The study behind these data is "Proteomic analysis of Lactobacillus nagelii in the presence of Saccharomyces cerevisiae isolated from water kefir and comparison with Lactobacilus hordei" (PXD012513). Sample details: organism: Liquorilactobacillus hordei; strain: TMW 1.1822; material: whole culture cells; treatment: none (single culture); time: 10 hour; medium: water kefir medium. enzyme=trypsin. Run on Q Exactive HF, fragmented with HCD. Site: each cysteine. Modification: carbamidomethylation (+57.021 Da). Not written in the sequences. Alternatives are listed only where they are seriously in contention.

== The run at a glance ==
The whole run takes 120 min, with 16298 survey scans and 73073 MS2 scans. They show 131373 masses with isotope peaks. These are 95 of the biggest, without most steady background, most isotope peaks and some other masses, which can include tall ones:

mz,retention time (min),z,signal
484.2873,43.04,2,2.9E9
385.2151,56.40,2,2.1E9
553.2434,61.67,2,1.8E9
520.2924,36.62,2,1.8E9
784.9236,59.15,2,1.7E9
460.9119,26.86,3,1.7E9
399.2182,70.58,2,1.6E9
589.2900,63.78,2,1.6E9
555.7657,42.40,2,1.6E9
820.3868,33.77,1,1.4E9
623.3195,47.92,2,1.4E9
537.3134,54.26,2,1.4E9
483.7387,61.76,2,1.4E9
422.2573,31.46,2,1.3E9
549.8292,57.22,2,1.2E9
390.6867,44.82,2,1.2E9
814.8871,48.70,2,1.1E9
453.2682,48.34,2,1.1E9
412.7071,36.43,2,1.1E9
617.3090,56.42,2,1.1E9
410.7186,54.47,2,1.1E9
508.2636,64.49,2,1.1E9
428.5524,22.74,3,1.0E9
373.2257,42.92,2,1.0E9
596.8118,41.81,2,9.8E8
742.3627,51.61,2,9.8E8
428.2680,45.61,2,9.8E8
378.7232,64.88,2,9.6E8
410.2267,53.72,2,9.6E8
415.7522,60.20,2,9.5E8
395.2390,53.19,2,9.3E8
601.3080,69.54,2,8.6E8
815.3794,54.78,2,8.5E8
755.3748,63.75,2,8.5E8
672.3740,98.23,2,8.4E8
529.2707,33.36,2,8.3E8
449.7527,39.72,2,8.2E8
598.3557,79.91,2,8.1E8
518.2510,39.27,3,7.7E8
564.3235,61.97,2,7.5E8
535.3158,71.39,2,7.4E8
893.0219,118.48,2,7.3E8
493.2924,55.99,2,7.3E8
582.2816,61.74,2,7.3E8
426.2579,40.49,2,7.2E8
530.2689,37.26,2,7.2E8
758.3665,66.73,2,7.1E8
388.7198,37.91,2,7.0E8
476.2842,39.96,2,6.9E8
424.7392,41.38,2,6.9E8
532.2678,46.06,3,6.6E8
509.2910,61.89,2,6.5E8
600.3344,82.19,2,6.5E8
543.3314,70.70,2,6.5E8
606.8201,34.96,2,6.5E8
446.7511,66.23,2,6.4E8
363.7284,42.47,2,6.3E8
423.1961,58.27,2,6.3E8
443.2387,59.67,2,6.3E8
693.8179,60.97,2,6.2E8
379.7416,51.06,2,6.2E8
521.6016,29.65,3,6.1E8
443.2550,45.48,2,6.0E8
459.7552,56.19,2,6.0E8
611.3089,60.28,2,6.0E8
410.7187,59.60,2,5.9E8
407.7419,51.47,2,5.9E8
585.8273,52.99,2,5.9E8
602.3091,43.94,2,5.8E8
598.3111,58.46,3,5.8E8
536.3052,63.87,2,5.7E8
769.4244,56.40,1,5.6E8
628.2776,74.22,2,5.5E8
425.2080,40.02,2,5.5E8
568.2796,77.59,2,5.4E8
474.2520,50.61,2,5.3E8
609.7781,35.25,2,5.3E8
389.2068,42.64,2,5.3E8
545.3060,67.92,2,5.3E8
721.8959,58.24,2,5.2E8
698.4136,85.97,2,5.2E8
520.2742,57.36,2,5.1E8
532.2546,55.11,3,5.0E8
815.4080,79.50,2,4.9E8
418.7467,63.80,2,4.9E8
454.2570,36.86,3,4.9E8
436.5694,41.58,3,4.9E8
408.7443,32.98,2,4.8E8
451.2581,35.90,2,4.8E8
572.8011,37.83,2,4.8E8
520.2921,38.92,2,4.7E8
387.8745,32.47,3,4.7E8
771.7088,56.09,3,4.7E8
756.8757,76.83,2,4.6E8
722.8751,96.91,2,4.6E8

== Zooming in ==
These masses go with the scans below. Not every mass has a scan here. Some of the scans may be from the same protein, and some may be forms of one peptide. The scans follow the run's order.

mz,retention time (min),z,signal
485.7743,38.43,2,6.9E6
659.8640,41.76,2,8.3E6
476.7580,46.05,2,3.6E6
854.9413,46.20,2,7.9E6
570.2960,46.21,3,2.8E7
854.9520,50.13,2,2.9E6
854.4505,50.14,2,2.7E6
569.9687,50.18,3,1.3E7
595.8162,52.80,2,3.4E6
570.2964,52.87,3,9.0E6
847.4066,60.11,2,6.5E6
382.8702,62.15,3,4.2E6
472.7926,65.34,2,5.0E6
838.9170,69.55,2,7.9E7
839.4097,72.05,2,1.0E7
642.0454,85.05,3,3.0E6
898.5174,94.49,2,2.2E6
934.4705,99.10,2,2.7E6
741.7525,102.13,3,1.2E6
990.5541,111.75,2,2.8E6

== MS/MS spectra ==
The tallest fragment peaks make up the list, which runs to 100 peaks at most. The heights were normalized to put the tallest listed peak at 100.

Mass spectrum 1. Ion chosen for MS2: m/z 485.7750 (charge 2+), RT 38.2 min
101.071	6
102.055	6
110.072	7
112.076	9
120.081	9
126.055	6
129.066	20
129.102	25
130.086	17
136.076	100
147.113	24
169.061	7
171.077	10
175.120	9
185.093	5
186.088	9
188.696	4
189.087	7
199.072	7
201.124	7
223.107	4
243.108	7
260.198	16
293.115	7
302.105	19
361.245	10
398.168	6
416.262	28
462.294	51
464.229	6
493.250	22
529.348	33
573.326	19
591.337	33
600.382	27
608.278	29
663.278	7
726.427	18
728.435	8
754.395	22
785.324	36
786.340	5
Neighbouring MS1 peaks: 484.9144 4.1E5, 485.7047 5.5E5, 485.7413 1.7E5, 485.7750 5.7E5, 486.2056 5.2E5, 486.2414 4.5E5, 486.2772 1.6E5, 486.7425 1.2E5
Ion assignments: 175.12: y1 +R, 416.26: y4 +AAV, 529.35: y5 +I, 600.38: y6 +A, 728.44: y7 +Q, 129.07: b2 +GA, 243.11: b3 +N, 101.07: a2
Call: GANQAIAAVR
Confidence in the match: very high
Protein: Ribokinase (rbsK, A0A3S6QQB2, Liquorilactobacillus hordei)
Probable co-eluting peptide: ESYETTLK, charge 2, m/z 485.74; its peaks: 147.11: y1, 260.20: y2, 361.25: y3, 462.29: y4, 591.34: y5, 754.40: y6

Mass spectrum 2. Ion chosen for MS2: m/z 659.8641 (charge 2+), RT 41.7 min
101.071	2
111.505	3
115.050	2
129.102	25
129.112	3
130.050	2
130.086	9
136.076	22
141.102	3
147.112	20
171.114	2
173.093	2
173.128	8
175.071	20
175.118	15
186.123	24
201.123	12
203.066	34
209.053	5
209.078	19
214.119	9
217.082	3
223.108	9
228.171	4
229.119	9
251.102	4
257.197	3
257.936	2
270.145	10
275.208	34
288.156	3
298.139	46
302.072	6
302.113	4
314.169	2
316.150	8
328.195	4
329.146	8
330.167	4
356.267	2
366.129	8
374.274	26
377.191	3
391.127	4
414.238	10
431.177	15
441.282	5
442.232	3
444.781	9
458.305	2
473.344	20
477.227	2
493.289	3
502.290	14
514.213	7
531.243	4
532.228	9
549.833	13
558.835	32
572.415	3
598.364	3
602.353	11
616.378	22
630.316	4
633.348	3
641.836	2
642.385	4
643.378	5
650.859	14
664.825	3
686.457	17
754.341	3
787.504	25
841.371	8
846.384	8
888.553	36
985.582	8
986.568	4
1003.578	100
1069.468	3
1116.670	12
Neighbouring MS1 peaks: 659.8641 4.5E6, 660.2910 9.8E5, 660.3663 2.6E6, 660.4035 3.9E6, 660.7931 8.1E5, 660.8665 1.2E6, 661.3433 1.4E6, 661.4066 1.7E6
Ion assignments: 147.11: y1 +K, 275.21: y2 +K, 374.27: y3 +V, 473.34: y4 +V, 572.42: y5 +V, 686.46: y6 +N, 787.50: y7 +T, 888.55: y8 +T, 444.78: y8++, 1003.58: y9 +D, 502.29: y9++, 1116.67: y10 +I, 558.84: y10++, 602.35: y11++ +S, 203.07: b2 +DS, 316.15: b3 +I, 431.18: b4 +D, 532.23: b5 +T, 846.38: b8 +TNV, 129.10: y1-H2O, 130.09: y1-NH3, 257.20: y2-H2O, 356.27: y3-H2O, 493.29: y9-H2O++, 549.83: y10-H2O++, 298.14: b3-H2O, 514.21: b5-H2O, 175.07: a2, 288.16: a3, 650.86: prec-H2O++, 173.13: internal SI-CO, 186.12: internal NV-CO, 201.12: internal SI, 214.12: internal NV, 217.08: internal DT, 228.17: internal VK, 229.12: internal ID, 330.17: internal IDT, 414.24: internal TNVV
Call: DSIDTTNVVVKK
Confidence in the match: very high
Protein: Ribokinase (rbsK, A0A3S6QQB2, Liquorilactobacillus hordei)
Probable co-eluting peptide: YSDLSNYSENK, charge 2, m/z 660.29; its peaks: 251.10: b2, 366.13: b3, 477.23: y4, 754.34: y6, 841.37: y7

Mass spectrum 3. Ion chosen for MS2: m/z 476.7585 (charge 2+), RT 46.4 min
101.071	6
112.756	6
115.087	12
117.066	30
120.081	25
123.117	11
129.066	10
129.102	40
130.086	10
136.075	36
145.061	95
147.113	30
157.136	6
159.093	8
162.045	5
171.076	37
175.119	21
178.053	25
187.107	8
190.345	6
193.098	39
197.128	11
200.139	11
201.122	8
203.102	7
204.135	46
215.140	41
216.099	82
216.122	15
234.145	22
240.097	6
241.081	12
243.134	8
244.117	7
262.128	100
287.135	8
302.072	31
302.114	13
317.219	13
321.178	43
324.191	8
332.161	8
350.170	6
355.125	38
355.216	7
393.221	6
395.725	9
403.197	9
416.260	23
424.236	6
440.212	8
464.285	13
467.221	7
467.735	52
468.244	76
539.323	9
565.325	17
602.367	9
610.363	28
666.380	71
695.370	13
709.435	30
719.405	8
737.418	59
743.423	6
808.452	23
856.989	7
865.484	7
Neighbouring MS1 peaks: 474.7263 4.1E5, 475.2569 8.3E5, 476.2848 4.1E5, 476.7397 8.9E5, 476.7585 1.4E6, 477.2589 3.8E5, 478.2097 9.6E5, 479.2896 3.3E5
Ion assignments: 147.11: y1 +K, 204.14: y2 +G, 317.22: y3 +I, 464.29: y4 +F, 666.38: y6 +TT, 737.42: y7 +A, 808.45: y8 +A, 865.48: y9 +G, 145.06: b2 +SG, 216.10: b3 +A, 287.14: b4 +A, 129.10: y1-H2O, 130.09: y1-NH3, 187.11: y2-NH3, 719.41: y7-H2O, 395.73: y8-H2O++, 424.24: y9-H2O++, 117.07: a2, 468.24: prec-NH3++, 101.07: internal GA-CO, 129.07: internal GA, 203.10: internal TT, 332.16: internal TTF-H2O, 350.17: internal TTF, 120.08: F immonium
Call: SGAATTFIGK
Confidence in the match: very high
Protein: Ribokinase (rbsK, A0A3S6QQB2, Liquorilactobacillus hordei)

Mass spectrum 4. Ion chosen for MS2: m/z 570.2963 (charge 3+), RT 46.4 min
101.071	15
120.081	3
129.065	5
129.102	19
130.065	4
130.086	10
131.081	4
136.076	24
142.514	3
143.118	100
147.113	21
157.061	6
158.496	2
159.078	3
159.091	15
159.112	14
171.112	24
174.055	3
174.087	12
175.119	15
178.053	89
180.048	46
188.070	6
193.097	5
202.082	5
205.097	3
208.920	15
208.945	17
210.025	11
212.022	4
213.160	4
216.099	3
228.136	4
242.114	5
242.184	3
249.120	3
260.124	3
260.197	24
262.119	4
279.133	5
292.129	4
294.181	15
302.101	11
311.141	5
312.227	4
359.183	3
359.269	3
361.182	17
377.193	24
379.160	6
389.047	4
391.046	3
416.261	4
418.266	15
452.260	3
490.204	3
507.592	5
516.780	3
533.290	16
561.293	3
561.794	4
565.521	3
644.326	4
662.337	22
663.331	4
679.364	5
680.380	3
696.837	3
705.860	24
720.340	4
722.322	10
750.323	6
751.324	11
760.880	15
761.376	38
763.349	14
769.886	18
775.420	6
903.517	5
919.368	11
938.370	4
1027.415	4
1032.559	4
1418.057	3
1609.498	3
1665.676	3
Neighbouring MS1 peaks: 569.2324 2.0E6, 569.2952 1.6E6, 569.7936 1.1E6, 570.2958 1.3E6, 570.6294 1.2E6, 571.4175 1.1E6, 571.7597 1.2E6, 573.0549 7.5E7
Ion assignments: 147.11: y1 +K, 260.20: y2 +I, 418.27: y4 +GT, 533.29: y5 +N[Deamidated], 662.34: y6 +E, 775.42: y7 +I, 903.52: y8 +K, 452.26: y8++, 1032.56: y9 +E, 516.78: y9++, 705.86: y12++ +SYQ, 769.89: y13++ +Q, 171.11: b2 +AV, 129.10: y1-H2O, 130.09: y1-NH3, 242.18: y2-H2O, 644.33: y6-H2O, 760.88: y13-H2O++, 761.38: y13-NH3++, 143.12: a2, 302.10: internal EN[Deamidated]G, 379.16: internal QSY, 101.07: Q immonium, 136.08: Y immonium
Call: AVQSYQEKIEN[Deamidated]GTIK
Confidence in the match: very high
Protein: BMP family ABC transporter substrate-binding protein (BSQ49_11380, A0A3Q8CY96, Liquorilactobacillus hordei)

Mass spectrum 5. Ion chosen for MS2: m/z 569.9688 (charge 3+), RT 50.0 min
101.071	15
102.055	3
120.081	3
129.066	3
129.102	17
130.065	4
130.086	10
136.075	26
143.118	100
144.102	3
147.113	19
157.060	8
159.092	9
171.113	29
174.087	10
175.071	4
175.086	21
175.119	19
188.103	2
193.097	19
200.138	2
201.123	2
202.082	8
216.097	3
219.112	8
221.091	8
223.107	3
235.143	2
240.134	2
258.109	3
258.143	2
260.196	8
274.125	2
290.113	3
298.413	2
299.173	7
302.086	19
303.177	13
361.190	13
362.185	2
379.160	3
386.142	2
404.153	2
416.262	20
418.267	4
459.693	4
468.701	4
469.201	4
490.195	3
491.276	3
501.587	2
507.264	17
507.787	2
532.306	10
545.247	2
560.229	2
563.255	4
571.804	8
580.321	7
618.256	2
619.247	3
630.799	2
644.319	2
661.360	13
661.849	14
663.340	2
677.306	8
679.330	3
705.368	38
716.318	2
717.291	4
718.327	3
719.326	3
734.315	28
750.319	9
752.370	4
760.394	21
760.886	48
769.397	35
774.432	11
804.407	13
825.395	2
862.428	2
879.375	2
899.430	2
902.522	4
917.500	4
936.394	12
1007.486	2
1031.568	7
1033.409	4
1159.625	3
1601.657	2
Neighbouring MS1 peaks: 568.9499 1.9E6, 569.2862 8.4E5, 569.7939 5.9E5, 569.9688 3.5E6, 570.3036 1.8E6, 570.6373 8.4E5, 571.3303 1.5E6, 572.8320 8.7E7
Relative to scan 4, the neutral mass is about 0.98 Da lighter. The peaks in common include that scan's b2, y1, y2 and y4. Shifted by that mass: scan 4's y5 to 532.31, y6 to 661.36, y7 to 774.43, y8 to 902.52, y9 to 1031.57.
Ion assignments: 147.11: y1 +K, 260.20: y2 +I, 418.27: y4 +GT, 532.31: y5 +N, 661.36: y6 +E, 774.43: y7 +I, 902.52: y8 +K, 1031.57: y9 +E, 1159.63: y10 +Q, 580.32: y10++, 661.85: y11++ +Y, 705.37: y12++ +S, 769.40: y13++ +Q, 171.11: b2 +AV, 299.17: b3 +Q, 129.10: y1-H2O, 130.09: y1-NH3, 201.12: y4-NH3++, 258.14: y5-NH3++, 644.32: y6-NH3, 571.80: y10-NH3++, 760.39: y13-H2O++, 760.89: y13-NH3++, 143.12: a2, 188.10: internal QS-CO, 216.10: internal QS, 258.11: internal QE, 379.16: internal QSY, 101.07: Q immonium, 102.06: E immonium, 136.08: Y immonium
Call: AVQSYQEKIENGTIK
Confidence in the match: very high
Protein: BMP family ABC transporter substrate-binding protein (BSQ49_11380, A0A3Q8CY96, Liquorilactobacillus hordei)

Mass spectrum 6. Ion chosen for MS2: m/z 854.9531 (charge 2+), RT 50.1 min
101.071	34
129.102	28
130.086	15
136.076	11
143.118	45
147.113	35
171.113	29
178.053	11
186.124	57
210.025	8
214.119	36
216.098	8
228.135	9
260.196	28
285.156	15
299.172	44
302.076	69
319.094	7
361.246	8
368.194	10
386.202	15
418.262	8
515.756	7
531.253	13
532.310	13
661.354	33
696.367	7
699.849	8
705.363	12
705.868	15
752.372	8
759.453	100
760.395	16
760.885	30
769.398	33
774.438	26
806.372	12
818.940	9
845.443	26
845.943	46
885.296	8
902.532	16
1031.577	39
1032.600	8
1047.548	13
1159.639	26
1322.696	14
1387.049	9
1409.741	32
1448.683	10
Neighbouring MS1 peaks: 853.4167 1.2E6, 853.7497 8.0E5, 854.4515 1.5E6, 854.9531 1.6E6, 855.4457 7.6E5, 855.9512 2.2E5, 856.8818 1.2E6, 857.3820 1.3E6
Ion assignments: 147.11: y1 +K, 260.20: y2 +I, 361.25: y3 +T, 418.26: y4 +G, 532.31: y5 +N, 661.35: y6 +E, 774.44: y7 +I, 902.53: y8 +K, 1031.58: y9 +E, 1159.64: y10 +Q, 1322.70: y11 +Y, 1409.74: y12 +S, 705.36: y12++, 769.40: y13++ +Q, 818.94: y14++ +V, 171.11: b2 +AV, 299.17: b3 +Q, 386.20: b4 +S, 806.37: b7 +YQE, 1047.55: b9 +KI, 1448.68: b13, 129.10: y1-H2O, 130.09: y1-NH3, 696.37: y12-H2O++, 760.40: y13-H2O++, 760.89: y13-NH3++, 368.19: b4-H2O, 531.25: b5-H2O, 515.76: b9-NH3++, 143.12: a2, 845.44: prec-H2O++, 845.94: prec-NH3++, 216.10: internal QS, 228.14: internal VQ, 101.07: Q immonium, 136.08: Y immonium, 705.87: y12++ 13C
Call: AVQSYQEKIENGTIK selected as M+1
Confidence in the match: very high
Protein: BMP family ABC transporter substrate-binding protein (BSQ49_11380, A0A3Q8CY96, Liquorilactobacillus hordei)

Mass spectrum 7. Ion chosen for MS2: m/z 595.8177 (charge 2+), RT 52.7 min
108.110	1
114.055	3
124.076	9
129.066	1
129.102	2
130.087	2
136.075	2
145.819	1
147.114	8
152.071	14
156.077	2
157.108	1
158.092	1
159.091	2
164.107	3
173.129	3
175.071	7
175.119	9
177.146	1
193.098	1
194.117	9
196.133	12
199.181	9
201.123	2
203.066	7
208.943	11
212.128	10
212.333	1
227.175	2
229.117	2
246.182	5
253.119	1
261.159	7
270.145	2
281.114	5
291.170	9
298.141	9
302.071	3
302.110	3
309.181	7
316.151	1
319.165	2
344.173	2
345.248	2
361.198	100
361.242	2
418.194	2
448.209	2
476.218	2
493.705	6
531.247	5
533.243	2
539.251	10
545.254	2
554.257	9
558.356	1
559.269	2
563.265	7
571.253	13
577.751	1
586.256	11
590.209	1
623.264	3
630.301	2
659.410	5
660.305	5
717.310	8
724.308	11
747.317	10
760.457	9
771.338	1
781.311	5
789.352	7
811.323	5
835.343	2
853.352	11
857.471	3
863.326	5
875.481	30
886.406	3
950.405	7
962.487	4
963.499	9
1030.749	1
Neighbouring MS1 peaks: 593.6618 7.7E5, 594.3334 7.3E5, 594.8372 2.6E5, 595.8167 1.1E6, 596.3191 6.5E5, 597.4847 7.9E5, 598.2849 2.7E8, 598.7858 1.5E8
Compared with scan 2, the neutral mass is about 128.09 Da lighter. Recurring here: scan 2's b2, b3 and y1. Moved by the same mass: that scan's y3 to 246.18 (y2 here), y4 to 345.25 (y3 here), y6 to 558.36 (y5 here), y7 to 659.41 (y6 here), y8 to 760.46 (y7 here).
Ion assignments: 147.11: y1 +K, 246.18: y2 +V, 345.25: y3 +V, 558.36: y5 +NV, 659.41: y6 +T, 760.46: y7 +T, 875.48: y8 +D, 203.07: b2 +DS, 316.15: b3 +I, 747.32: b7, 129.10: y1-H2O, 130.09: y1-NH3, 857.47: y8-H2O, 298.14: b3-H2O, 175.07: a2
Call: DSIDTTNVVVK
Confidence in the match: very high
Protein: Ribokinase (rbsK, A0A3S6QQB2, Liquorilactobacillus hordei)

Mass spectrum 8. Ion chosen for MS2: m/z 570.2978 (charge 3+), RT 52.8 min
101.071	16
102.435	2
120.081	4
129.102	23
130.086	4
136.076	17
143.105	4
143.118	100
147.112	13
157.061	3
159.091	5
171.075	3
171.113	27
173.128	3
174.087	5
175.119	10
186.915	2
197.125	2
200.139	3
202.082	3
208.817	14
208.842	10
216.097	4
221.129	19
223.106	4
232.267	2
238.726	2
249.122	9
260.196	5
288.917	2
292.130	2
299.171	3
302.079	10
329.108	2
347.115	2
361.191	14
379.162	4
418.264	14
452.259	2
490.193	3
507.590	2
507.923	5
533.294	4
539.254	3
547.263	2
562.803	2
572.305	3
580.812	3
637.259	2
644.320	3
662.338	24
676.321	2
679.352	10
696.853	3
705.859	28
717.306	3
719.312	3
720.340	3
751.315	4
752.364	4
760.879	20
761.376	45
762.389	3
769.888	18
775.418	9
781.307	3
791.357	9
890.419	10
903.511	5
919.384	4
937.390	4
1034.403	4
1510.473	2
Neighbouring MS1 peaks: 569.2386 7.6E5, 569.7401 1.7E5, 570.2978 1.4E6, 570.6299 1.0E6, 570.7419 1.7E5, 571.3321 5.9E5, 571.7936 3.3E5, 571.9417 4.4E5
The same precursor as scan 4, but 6 min later. The peaks in common include that scan's y4, y5, y6, y7, y8, y8++, y12++ and y13++.
Ion assignments: 147.11: y1 +K, 260.20: y2 +I, 418.26: y4 +GT, 533.29: y5 +N[Deamidated], 662.34: y6 +E, 775.42: y7 +I, 903.51: y8 +K, 452.26: y8++, 580.81: y10++ +QE, 705.86: y12++ +SY, 769.89: y13++ +Q, 171.11: b2 +AV, 299.17: b3 +Q, 129.10: y1-H2O, 130.09: y1-NH3, 644.32: y6-H2O, 572.31: y10-NH3++, 696.85: y12-H2O++, 760.88: y13-H2O++, 761.38: y13-NH3++, 143.12: a2, 216.10: internal QS, 292.13: internal YQ, 379.16: internal QSY, 101.07: Q immonium, 136.08: Y immonium
Call: AVQSYQEKIEN[Deamidated]GTIK
Confidence in the match: very high
Protein: BMP family ABC transporter substrate-binding protein (BSQ49_11380, A0A3Q8CY96, Liquorilactobacillus hordei)

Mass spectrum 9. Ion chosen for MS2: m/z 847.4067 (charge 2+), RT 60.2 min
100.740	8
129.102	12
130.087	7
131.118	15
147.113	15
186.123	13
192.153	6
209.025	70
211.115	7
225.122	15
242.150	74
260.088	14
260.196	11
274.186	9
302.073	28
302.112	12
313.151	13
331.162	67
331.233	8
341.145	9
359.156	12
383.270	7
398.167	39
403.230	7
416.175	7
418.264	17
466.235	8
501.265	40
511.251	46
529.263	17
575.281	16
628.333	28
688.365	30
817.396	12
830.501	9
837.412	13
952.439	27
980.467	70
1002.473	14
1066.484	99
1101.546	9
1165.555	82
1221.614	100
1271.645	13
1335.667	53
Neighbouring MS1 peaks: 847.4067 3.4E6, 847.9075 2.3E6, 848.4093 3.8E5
Ion assignments: 147.11: y1 +K, 260.20: y2 +L, 331.23: y3 +A, 418.26: y4 +S, 837.41: y8, 952.44: y9 +D, 1066.48: y10 +N, 1165.56: y11 +V, 1335.67: y13 +GL, 260.09: b3 +SN[Deamidated]G, 359.16: b4 +V, 416.18: b5 +G, 529.26: b6 +L, 628.33: b7 +V, 129.10: y1-H2O, 130.09: y1-NH3, 1101.55: y11-CH4SO, 341.15: b4-H2O, 398.17: b5-H2O, 511.25: b6-H2O, 331.16: a4, 501.27: a6
Call: SN[Deamidated]GVGLVNDNM[Oxidation]SASALK
Confidence in the match: very high
Protein: BMP family ABC transporter substrate-binding protein (BSQ49_11380, A0A3Q8CY96, Liquorilactobacillus hordei)

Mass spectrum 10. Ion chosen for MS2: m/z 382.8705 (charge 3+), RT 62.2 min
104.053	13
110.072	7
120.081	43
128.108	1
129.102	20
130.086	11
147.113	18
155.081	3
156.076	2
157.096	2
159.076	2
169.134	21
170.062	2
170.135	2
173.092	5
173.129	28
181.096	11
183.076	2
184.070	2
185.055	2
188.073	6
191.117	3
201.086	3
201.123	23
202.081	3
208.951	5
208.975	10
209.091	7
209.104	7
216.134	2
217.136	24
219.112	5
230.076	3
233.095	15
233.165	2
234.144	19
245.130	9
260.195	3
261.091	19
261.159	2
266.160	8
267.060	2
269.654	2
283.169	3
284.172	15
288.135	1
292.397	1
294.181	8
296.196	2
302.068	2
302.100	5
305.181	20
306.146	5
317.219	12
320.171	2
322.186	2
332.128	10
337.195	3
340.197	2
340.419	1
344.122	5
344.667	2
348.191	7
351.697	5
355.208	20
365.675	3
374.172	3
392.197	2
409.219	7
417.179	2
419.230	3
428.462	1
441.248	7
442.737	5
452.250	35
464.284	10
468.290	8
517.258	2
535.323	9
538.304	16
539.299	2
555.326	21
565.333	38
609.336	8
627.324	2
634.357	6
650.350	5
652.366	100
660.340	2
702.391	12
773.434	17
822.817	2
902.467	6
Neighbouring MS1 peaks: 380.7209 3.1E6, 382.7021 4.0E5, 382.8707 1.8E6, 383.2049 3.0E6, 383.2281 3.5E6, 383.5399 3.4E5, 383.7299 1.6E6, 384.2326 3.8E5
Ion assignments: 147.11: y1 +K, 284.17: y2 +H, 355.21: y3 +A, 468.29: y4 +I, 555.33: y5 +S, 702.39: y6 +F, 351.70: y6++, 773.43: y7 +A, 902.47: y8 +E, 517.26: y9++ +M, 245.13: b2 +IM, 374.17: b3 +E, 129.10: y1-H2O, 130.09: y1-NH3, 266.16: y2-H2O, 337.20: y3-H2O, 538.30: y5-NH3, 269.65: y5-NH3++, 442.74: y8-H2O++, 217.14: a2, 288.14: internal AFS-H2O, 306.15: internal AFS, 322.19: internal IAH, 332.13: internal MEA, 348.19: internal FSI, 409.22: internal SIAH, 419.23: internal AFSI, 104.05: M immonium, 110.07: H immonium, 120.08: F immonium
Call: IMEAFSIAHK
Confidence in the match: very high
Protein: Ribokinase (rbsK, A0A3S6QQB2, Liquorilactobacillus hordei)

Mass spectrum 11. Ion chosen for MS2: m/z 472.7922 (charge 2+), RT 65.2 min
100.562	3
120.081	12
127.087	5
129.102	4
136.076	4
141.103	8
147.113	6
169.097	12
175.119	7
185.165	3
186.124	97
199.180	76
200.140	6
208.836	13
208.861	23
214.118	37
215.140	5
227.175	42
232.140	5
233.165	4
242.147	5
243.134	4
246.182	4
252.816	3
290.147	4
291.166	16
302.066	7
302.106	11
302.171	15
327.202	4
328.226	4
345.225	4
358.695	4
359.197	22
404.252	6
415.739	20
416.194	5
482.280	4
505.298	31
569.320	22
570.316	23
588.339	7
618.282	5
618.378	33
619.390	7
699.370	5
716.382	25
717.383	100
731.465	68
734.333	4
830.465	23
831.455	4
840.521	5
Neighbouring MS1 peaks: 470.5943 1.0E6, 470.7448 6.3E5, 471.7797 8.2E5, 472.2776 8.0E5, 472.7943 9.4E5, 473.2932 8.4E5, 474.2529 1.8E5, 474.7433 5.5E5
Ion assignments: 147.11: y1 +K, 291.17: y3 +GS, 404.25: y4 +L, 505.30: y5 +T, 618.38: y6 +I, 731.47: y7 +I, 214.12: b2 +NV, 327.20: b3 +I, 129.10: y1-H2O, 186.12: a2
Call: NVIITLGSK
Confidence in the match: very high
Protein: Ribokinase (rbsK, A0A3S6QQB2, Liquorilactobacillus hordei)

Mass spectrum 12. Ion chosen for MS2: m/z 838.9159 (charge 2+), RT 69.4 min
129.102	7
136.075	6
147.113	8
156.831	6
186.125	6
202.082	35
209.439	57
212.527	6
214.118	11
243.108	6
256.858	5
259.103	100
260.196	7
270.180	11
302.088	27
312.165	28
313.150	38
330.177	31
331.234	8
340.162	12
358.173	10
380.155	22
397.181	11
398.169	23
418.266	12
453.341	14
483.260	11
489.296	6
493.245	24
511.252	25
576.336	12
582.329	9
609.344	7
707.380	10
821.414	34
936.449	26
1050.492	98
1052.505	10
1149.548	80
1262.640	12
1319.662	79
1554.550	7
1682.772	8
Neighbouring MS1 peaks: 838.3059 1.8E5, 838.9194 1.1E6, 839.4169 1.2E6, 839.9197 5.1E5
Against scan 9, this peptide measures about 16.98 Da lighter. Recurring here: that scan's y1, y2, y3 and y4.
Ion assignments: 147.11: y1 +K, 260.20: y2 +L, 331.23: y3 +A, 418.27: y4 +S, 489.30: y5 +A, 576.34: y6 +S, 707.38: y7 +M, 821.41: y8 +N, 936.45: y9 +D, 1050.49: y10 +N, 1149.55: y11 +V, 1262.64: y12 +L, 1319.66: y13 +G, 202.08: b2 +SN, 259.10: b3 +G, 358.17: b4 +V, 129.10: y1-H2O, 340.16: b4-H2O, 397.18: b5-H2O, 398.17: b5-NH3, 511.25: b6-NH3, 609.34: b7-H2O, 330.18: a4, 186.13: internal VN-CO, 214.12: internal VN, 270.18: internal VGL
Call: SNGVGLVNDNMSASALK
Confidence in the match: very high
Protein: BMP family ABC transporter substrate-binding protein (BSQ49_11380, A0A3Q8CY96, Liquorilactobacillus hordei)

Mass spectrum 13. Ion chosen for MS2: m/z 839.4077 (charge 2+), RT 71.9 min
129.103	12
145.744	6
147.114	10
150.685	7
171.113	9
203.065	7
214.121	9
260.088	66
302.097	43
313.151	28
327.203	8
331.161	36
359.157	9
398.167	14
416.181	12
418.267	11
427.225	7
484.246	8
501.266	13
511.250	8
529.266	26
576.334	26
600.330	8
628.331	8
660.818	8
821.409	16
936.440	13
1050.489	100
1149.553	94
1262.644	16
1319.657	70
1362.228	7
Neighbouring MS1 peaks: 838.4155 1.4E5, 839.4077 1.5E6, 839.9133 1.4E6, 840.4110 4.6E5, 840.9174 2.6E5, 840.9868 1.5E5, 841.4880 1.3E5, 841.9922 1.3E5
Against scan 12, this peptide measures about 0.98 Da heavier. Shared peaks include that scan's y4, y6, y8, y9, y10, y11, y12 and y13. Shifted by that mass: scan 12's b2 to 203.07, b3 to 260.09, b4 to 359.16.
Ion assignments: 147.11: y1 +K, 418.27: y4 +SAL, 576.33: y6 +SA, 821.41: y8 +NM, 936.44: y9 +D, 1050.49: y10 +N, 1149.55: y11 +V, 1262.64: y12 +L, 1319.66: y13 +G, 203.07: b2 +SN[Deamidated], 260.09: b3 +G, 359.16: b4 +V, 416.18: b5 +G, 529.27: b6 +L, 628.33: b7 +V, 129.10: y1-H2O, 398.17: b5-H2O, 511.25: b6-H2O, 331.16: a4, 501.27: a6, 171.11: internal GL, 214.12: internal VN, 327.20: internal LVN
Call: SN[Deamidated]GVGLVNDNMSASALK
Confidence in the match: very high
Protein: BMP family ABC transporter substrate-binding protein (BSQ49_11380, A0A3Q8CY96, Liquorilactobacillus hordei)

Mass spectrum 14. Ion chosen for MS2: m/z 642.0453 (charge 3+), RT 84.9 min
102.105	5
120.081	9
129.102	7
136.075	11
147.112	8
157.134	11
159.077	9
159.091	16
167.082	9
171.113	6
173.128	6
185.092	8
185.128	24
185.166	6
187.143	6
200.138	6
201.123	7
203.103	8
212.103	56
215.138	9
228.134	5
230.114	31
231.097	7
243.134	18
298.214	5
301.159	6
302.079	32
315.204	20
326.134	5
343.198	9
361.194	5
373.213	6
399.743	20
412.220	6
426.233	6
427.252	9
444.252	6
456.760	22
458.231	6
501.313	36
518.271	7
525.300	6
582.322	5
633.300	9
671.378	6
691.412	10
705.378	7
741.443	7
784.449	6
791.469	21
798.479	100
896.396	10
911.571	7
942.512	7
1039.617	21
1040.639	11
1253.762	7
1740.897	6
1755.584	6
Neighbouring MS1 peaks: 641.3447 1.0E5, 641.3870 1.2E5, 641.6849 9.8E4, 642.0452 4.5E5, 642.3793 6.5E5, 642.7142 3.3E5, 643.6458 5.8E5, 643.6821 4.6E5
Ion assignments: 147.11: y1 +K, 501.31: y4 +PTR, 798.48: y7 +PSI, 399.74: y7++, 911.57: y8 +I, 1039.62: y10 +GA, 1253.76: y12 +TL, 691.41: y13++ +Q, 791.47: y15++ +TV, 159.08: b2 +AS, 230.11: b3 +A, 343.20: b4 +I, 444.25: b5 +T, 671.38: b7 +VQ, 942.51: b10 +TLG, 129.10: y1-H2O, 212.10: b3-H2O, 426.23: b5-H2O, 525.30: b6-H2O, 315.20: a4, 157.13: internal AI-CO, 167.08: internal PS-H2O, 171.11: internal LG, 173.13: internal TV-CO, 185.09: internal PS, 185.13: internal AI, 187.14: internal IT-CO, 200.14: internal VQ-CO, 201.12: internal TV, 215.14: internal IT, 228.13: internal VQ
Call: ASAITVQTLGAIPSIPTRK
Confidence in the match: very high
Protein: Ribokinase (rbsK, A0A3S6QQB2, Liquorilactobacillus hordei)

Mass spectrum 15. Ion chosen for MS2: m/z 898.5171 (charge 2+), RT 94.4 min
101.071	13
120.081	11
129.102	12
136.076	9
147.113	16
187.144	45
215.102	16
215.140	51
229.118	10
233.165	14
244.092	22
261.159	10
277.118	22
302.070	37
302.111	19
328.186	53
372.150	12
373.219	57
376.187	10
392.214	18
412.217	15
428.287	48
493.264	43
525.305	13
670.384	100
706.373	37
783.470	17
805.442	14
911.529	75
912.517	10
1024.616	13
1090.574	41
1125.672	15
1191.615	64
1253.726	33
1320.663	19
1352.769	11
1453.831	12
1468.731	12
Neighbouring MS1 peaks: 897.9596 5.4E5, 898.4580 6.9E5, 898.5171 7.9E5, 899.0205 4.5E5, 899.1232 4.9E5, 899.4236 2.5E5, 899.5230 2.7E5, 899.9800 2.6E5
Against scan 14, the neutral mass is about 128.09 Da lighter. Shifted by that mass: that scan's y4 to 373.22 (y3 here), y7 to 670.38 (y6 here), y8 to 783.47 (y7 here), y10 to 911.53 (y9 here), y12 to 1125.67 (y11 here).
Ion assignments: 373.22: y3 +PTR, 670.38: y6 +PSI, 783.47: y7 +I, 911.53: y9 +GA, 1024.62: y10 +L, 1125.67: y11 +T, 1253.73: y12 +Q, 1352.77: y13 +V, 1453.83: y14 +T, 525.31: b6-H2O, 101.07: Q immonium
Call: ASAITVQTLGAIPSIPTR
Confidence in the match: very high
Protein: Ribokinase (rbsK, A0A3S6QQB2, Liquorilactobacillus hordei)
Probable co-eluting peptide: VDIFETGDIVNVTGTSK, charge 2, m/z 897.97; its peaks: 147.11: y1, 215.10: b2, 328.19: b3, 392.21: y4, 493.26: y5, 706.37: y7, 805.44: y8, 1090.57: y11, 1191.62: y12, 1320.66: y13

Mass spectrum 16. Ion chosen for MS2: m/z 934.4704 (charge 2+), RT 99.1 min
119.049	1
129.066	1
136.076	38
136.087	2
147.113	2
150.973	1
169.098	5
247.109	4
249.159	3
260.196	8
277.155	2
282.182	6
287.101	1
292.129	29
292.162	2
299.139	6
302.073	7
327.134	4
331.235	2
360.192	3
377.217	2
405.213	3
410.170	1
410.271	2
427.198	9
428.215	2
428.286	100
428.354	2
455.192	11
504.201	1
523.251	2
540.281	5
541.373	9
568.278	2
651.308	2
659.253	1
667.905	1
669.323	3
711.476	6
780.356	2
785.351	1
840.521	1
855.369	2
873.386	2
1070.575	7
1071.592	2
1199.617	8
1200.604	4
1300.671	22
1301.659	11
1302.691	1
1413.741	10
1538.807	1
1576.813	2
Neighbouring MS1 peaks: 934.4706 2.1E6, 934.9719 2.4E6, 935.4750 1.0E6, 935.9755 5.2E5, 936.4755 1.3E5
Ion assignments: 147.11: y1 +K, 260.20: y2 +L, 331.24: y3 +A, 428.29: y4 +P, 541.37: y5 +I, 711.48: y7 +GL, 840.52: y8 +E, 1070.58: y10 +DD, 1199.62: y11 +E, 1300.67: y12 +T, 1413.74: y13 +L, 1576.81: y14 +Y, 129.07: b2 +GA, 292.13: b3 +Y, 455.19: b4 +Y, 568.28: b5 +L, 669.32: b6 +T, 651.31: b6-H2O, 780.36: b7-H2O, 427.20: a4, 540.28: a5, 169.10: internal PA, 249.16: internal YL-CO, 277.16: internal YL, 282.18: internal IPA, 299.14: internal YY-CO, 327.13: internal YY, 136.08: Y immonium
Call: GAYYLTEDDEGLIPALK
Confidence in the match: very high
Protein: Ribokinase (rbsK, A0A3S6QQB2, Liquorilactobacillus hordei)

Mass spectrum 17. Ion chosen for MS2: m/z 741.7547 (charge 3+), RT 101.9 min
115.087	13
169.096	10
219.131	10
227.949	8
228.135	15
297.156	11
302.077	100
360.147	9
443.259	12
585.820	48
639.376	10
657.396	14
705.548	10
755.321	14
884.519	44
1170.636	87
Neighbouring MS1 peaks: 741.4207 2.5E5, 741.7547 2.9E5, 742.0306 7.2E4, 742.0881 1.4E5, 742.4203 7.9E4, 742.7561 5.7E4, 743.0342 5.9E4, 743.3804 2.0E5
Ion assignments: 1170.64: y11, 585.82: y11++, 443.26: b4, 657.40: b6 +TI, 884.52: b8 +LN, 639.38: b6-H2O, 169.10: internal PA, 228.14: internal LN, 297.16: internal PAQ
Call: NKVTTILNPAPAQSIADDLLK selected as M+1
Confidence in the match: low
Protein: Ribokinase (rbsK, A0A3S6QQB2, Liquorilactobacillus hordei), if the peptide is right

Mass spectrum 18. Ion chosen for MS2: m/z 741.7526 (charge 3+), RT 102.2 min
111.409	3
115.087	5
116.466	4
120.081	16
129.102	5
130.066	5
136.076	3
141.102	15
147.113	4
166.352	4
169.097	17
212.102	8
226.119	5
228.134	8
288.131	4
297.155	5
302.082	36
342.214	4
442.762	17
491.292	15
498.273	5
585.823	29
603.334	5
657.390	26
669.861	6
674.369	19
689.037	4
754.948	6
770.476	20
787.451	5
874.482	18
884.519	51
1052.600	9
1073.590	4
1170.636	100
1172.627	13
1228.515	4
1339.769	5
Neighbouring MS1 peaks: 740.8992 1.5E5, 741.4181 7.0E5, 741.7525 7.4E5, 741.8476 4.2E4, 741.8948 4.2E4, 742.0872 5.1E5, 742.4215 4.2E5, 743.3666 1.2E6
Ion assignments: 147.11: y1 +K, 603.33: y5, 674.37: y6 +A, 787.45: y7 +I, 874.48: y8 +S, 1073.59: y10 +AQ, 1170.64: y11 +P, 585.82: y11++, 669.86: y13++ +PA, 342.21: b3 +NKV, 657.39: b6 +TTI, 770.48: b7 +L, 884.52: b8 +N, 442.76: b8++, 491.29: b9++ +P, 1052.60: b10 +A, 129.10: y1-H2O, 226.12: b2-NH3, 141.10: internal PA-CO, 169.10: internal PA, 212.10: internal NP, 228.13: internal LN, 297.16: internal PAQ
Call: NKVTTILNPAPAQSIADDLLK selected as M+1
Confidence in the match: very high
Protein: Ribokinase (rbsK, A0A3S6QQB2, Liquorilactobacillus hordei)

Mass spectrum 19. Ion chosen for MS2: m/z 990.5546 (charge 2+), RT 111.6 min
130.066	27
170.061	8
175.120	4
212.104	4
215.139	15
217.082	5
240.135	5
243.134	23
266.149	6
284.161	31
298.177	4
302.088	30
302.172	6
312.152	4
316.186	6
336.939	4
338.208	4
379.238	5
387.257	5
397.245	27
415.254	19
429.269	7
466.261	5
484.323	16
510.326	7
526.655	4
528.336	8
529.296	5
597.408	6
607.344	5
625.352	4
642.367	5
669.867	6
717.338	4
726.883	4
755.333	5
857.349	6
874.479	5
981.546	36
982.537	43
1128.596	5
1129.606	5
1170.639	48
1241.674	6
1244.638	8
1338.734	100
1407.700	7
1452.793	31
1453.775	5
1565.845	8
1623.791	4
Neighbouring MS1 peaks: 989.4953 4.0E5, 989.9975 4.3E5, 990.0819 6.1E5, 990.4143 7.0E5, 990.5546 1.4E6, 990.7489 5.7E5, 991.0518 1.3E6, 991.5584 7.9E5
Ion assignments: 874.48: y8, 1170.64: y11 +PAQ, 1241.67: y12 +A, 1338.73: y13 +P, 669.87: y13++, 1452.79: y14 +N, 726.88: y14++, 1565.85: y15 +L, 302.17: b3 +VTT, 415.25: b4 +I, 528.34: b5 +L, 284.16: b3-H2O, 397.25: b4-H2O, 510.33: b5-H2O, 625.35: b6-NH3, 981.55: prec-H2O++, 212.10: internal NP, 215.14: internal TI, 240.14: internal APA, 266.15: internal PAP, 298.18: internal TTI-H2O, 316.19: internal TTI, 429.27: internal TTIL
Call: VTTILNPAPAQSIADDLLK
Confidence in the match: high
Protein: Ribokinase (rbsK, A0A3S6QQB2, Liquorilactobacillus hordei)

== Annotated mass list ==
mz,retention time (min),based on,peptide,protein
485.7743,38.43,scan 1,GANQAIAAVR,rbsK
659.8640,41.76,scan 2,DSIDTTNVVVKK,rbsK
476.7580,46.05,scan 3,SGAATTFIGK,rbsK
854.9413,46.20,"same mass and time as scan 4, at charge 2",AVQSYQEKIEN[Deamidated]GTIK,BMP family ABC transporter substrate-binding protein (A0A3Q8CY96)
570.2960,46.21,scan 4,AVQSYQEKIEN[Deamidated]GTIK,BMP family ABC transporter substrate-binding protein (A0A3Q8CY96)
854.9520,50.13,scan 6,AVQSYQEKIENGTIK selected as M+1,BMP family ABC transporter substrate-binding protein (A0A3Q8CY96)
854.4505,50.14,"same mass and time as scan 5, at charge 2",AVQSYQEKIENGTIK,BMP family ABC transporter substrate-binding protein (A0A3Q8CY96)
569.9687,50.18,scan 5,AVQSYQEKIENGTIK,BMP family ABC transporter substrate-binding protein (A0A3Q8CY96)
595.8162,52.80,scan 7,DSIDTTNVVVK,rbsK
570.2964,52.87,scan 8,AVQSYQEKIEN[Deamidated]GTIK,BMP family ABC transporter substrate-binding protein (A0A3Q8CY96)
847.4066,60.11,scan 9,SN[Deamidated]GVGLVNDNM[Oxidation]SASALK,BMP family ABC transporter substrate-binding protein (A0A3Q8CY96)
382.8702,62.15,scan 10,IMEAFSIAHK,rbsK
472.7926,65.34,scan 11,NVIITLGSK,rbsK
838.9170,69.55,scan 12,SNGVGLVNDNMSASALK,BMP family ABC transporter substrate-binding protein (A0A3Q8CY96)
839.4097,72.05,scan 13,SN[Deamidated]GVGLVNDNMSASALK,BMP family ABC transporter substrate-binding protein (A0A3Q8CY96)
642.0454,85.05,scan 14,ASAITVQTLGAIPSIPTRK,rbsK
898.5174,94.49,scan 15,ASAITVQTLGAIPSIPTR,rbsK
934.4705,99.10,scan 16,GAYYLTEDDEGLIPALK,rbsK
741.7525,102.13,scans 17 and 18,NKVTTILNPAPAQSIADDLLK selected as M+1,rbsK
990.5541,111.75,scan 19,VTTILNPAPAQSIADDLLK,rbsK

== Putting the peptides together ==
- Scans 1, 2, 3, 7, 10, 11, 14, 15, 16, 18 and 19: 11 peptides of Ribokinase (rbsK, A0A3S6QQB2, Liquorilactobacillus hordei). These scans cover residues 41-60, 77-88, 146-176, 216-241 and 279-297 of its 301 residues. Scan 17 may belong here too.
- Scans 4, 5, 6, 8, 9, 12 and 13: 2 peptides of BMP family ABC transporter substrate-binding protein (BSQ49_11380, A0A3Q8CY96, Liquorilactobacillus hordei). These scans cover residues 305-336 of its 340 residues.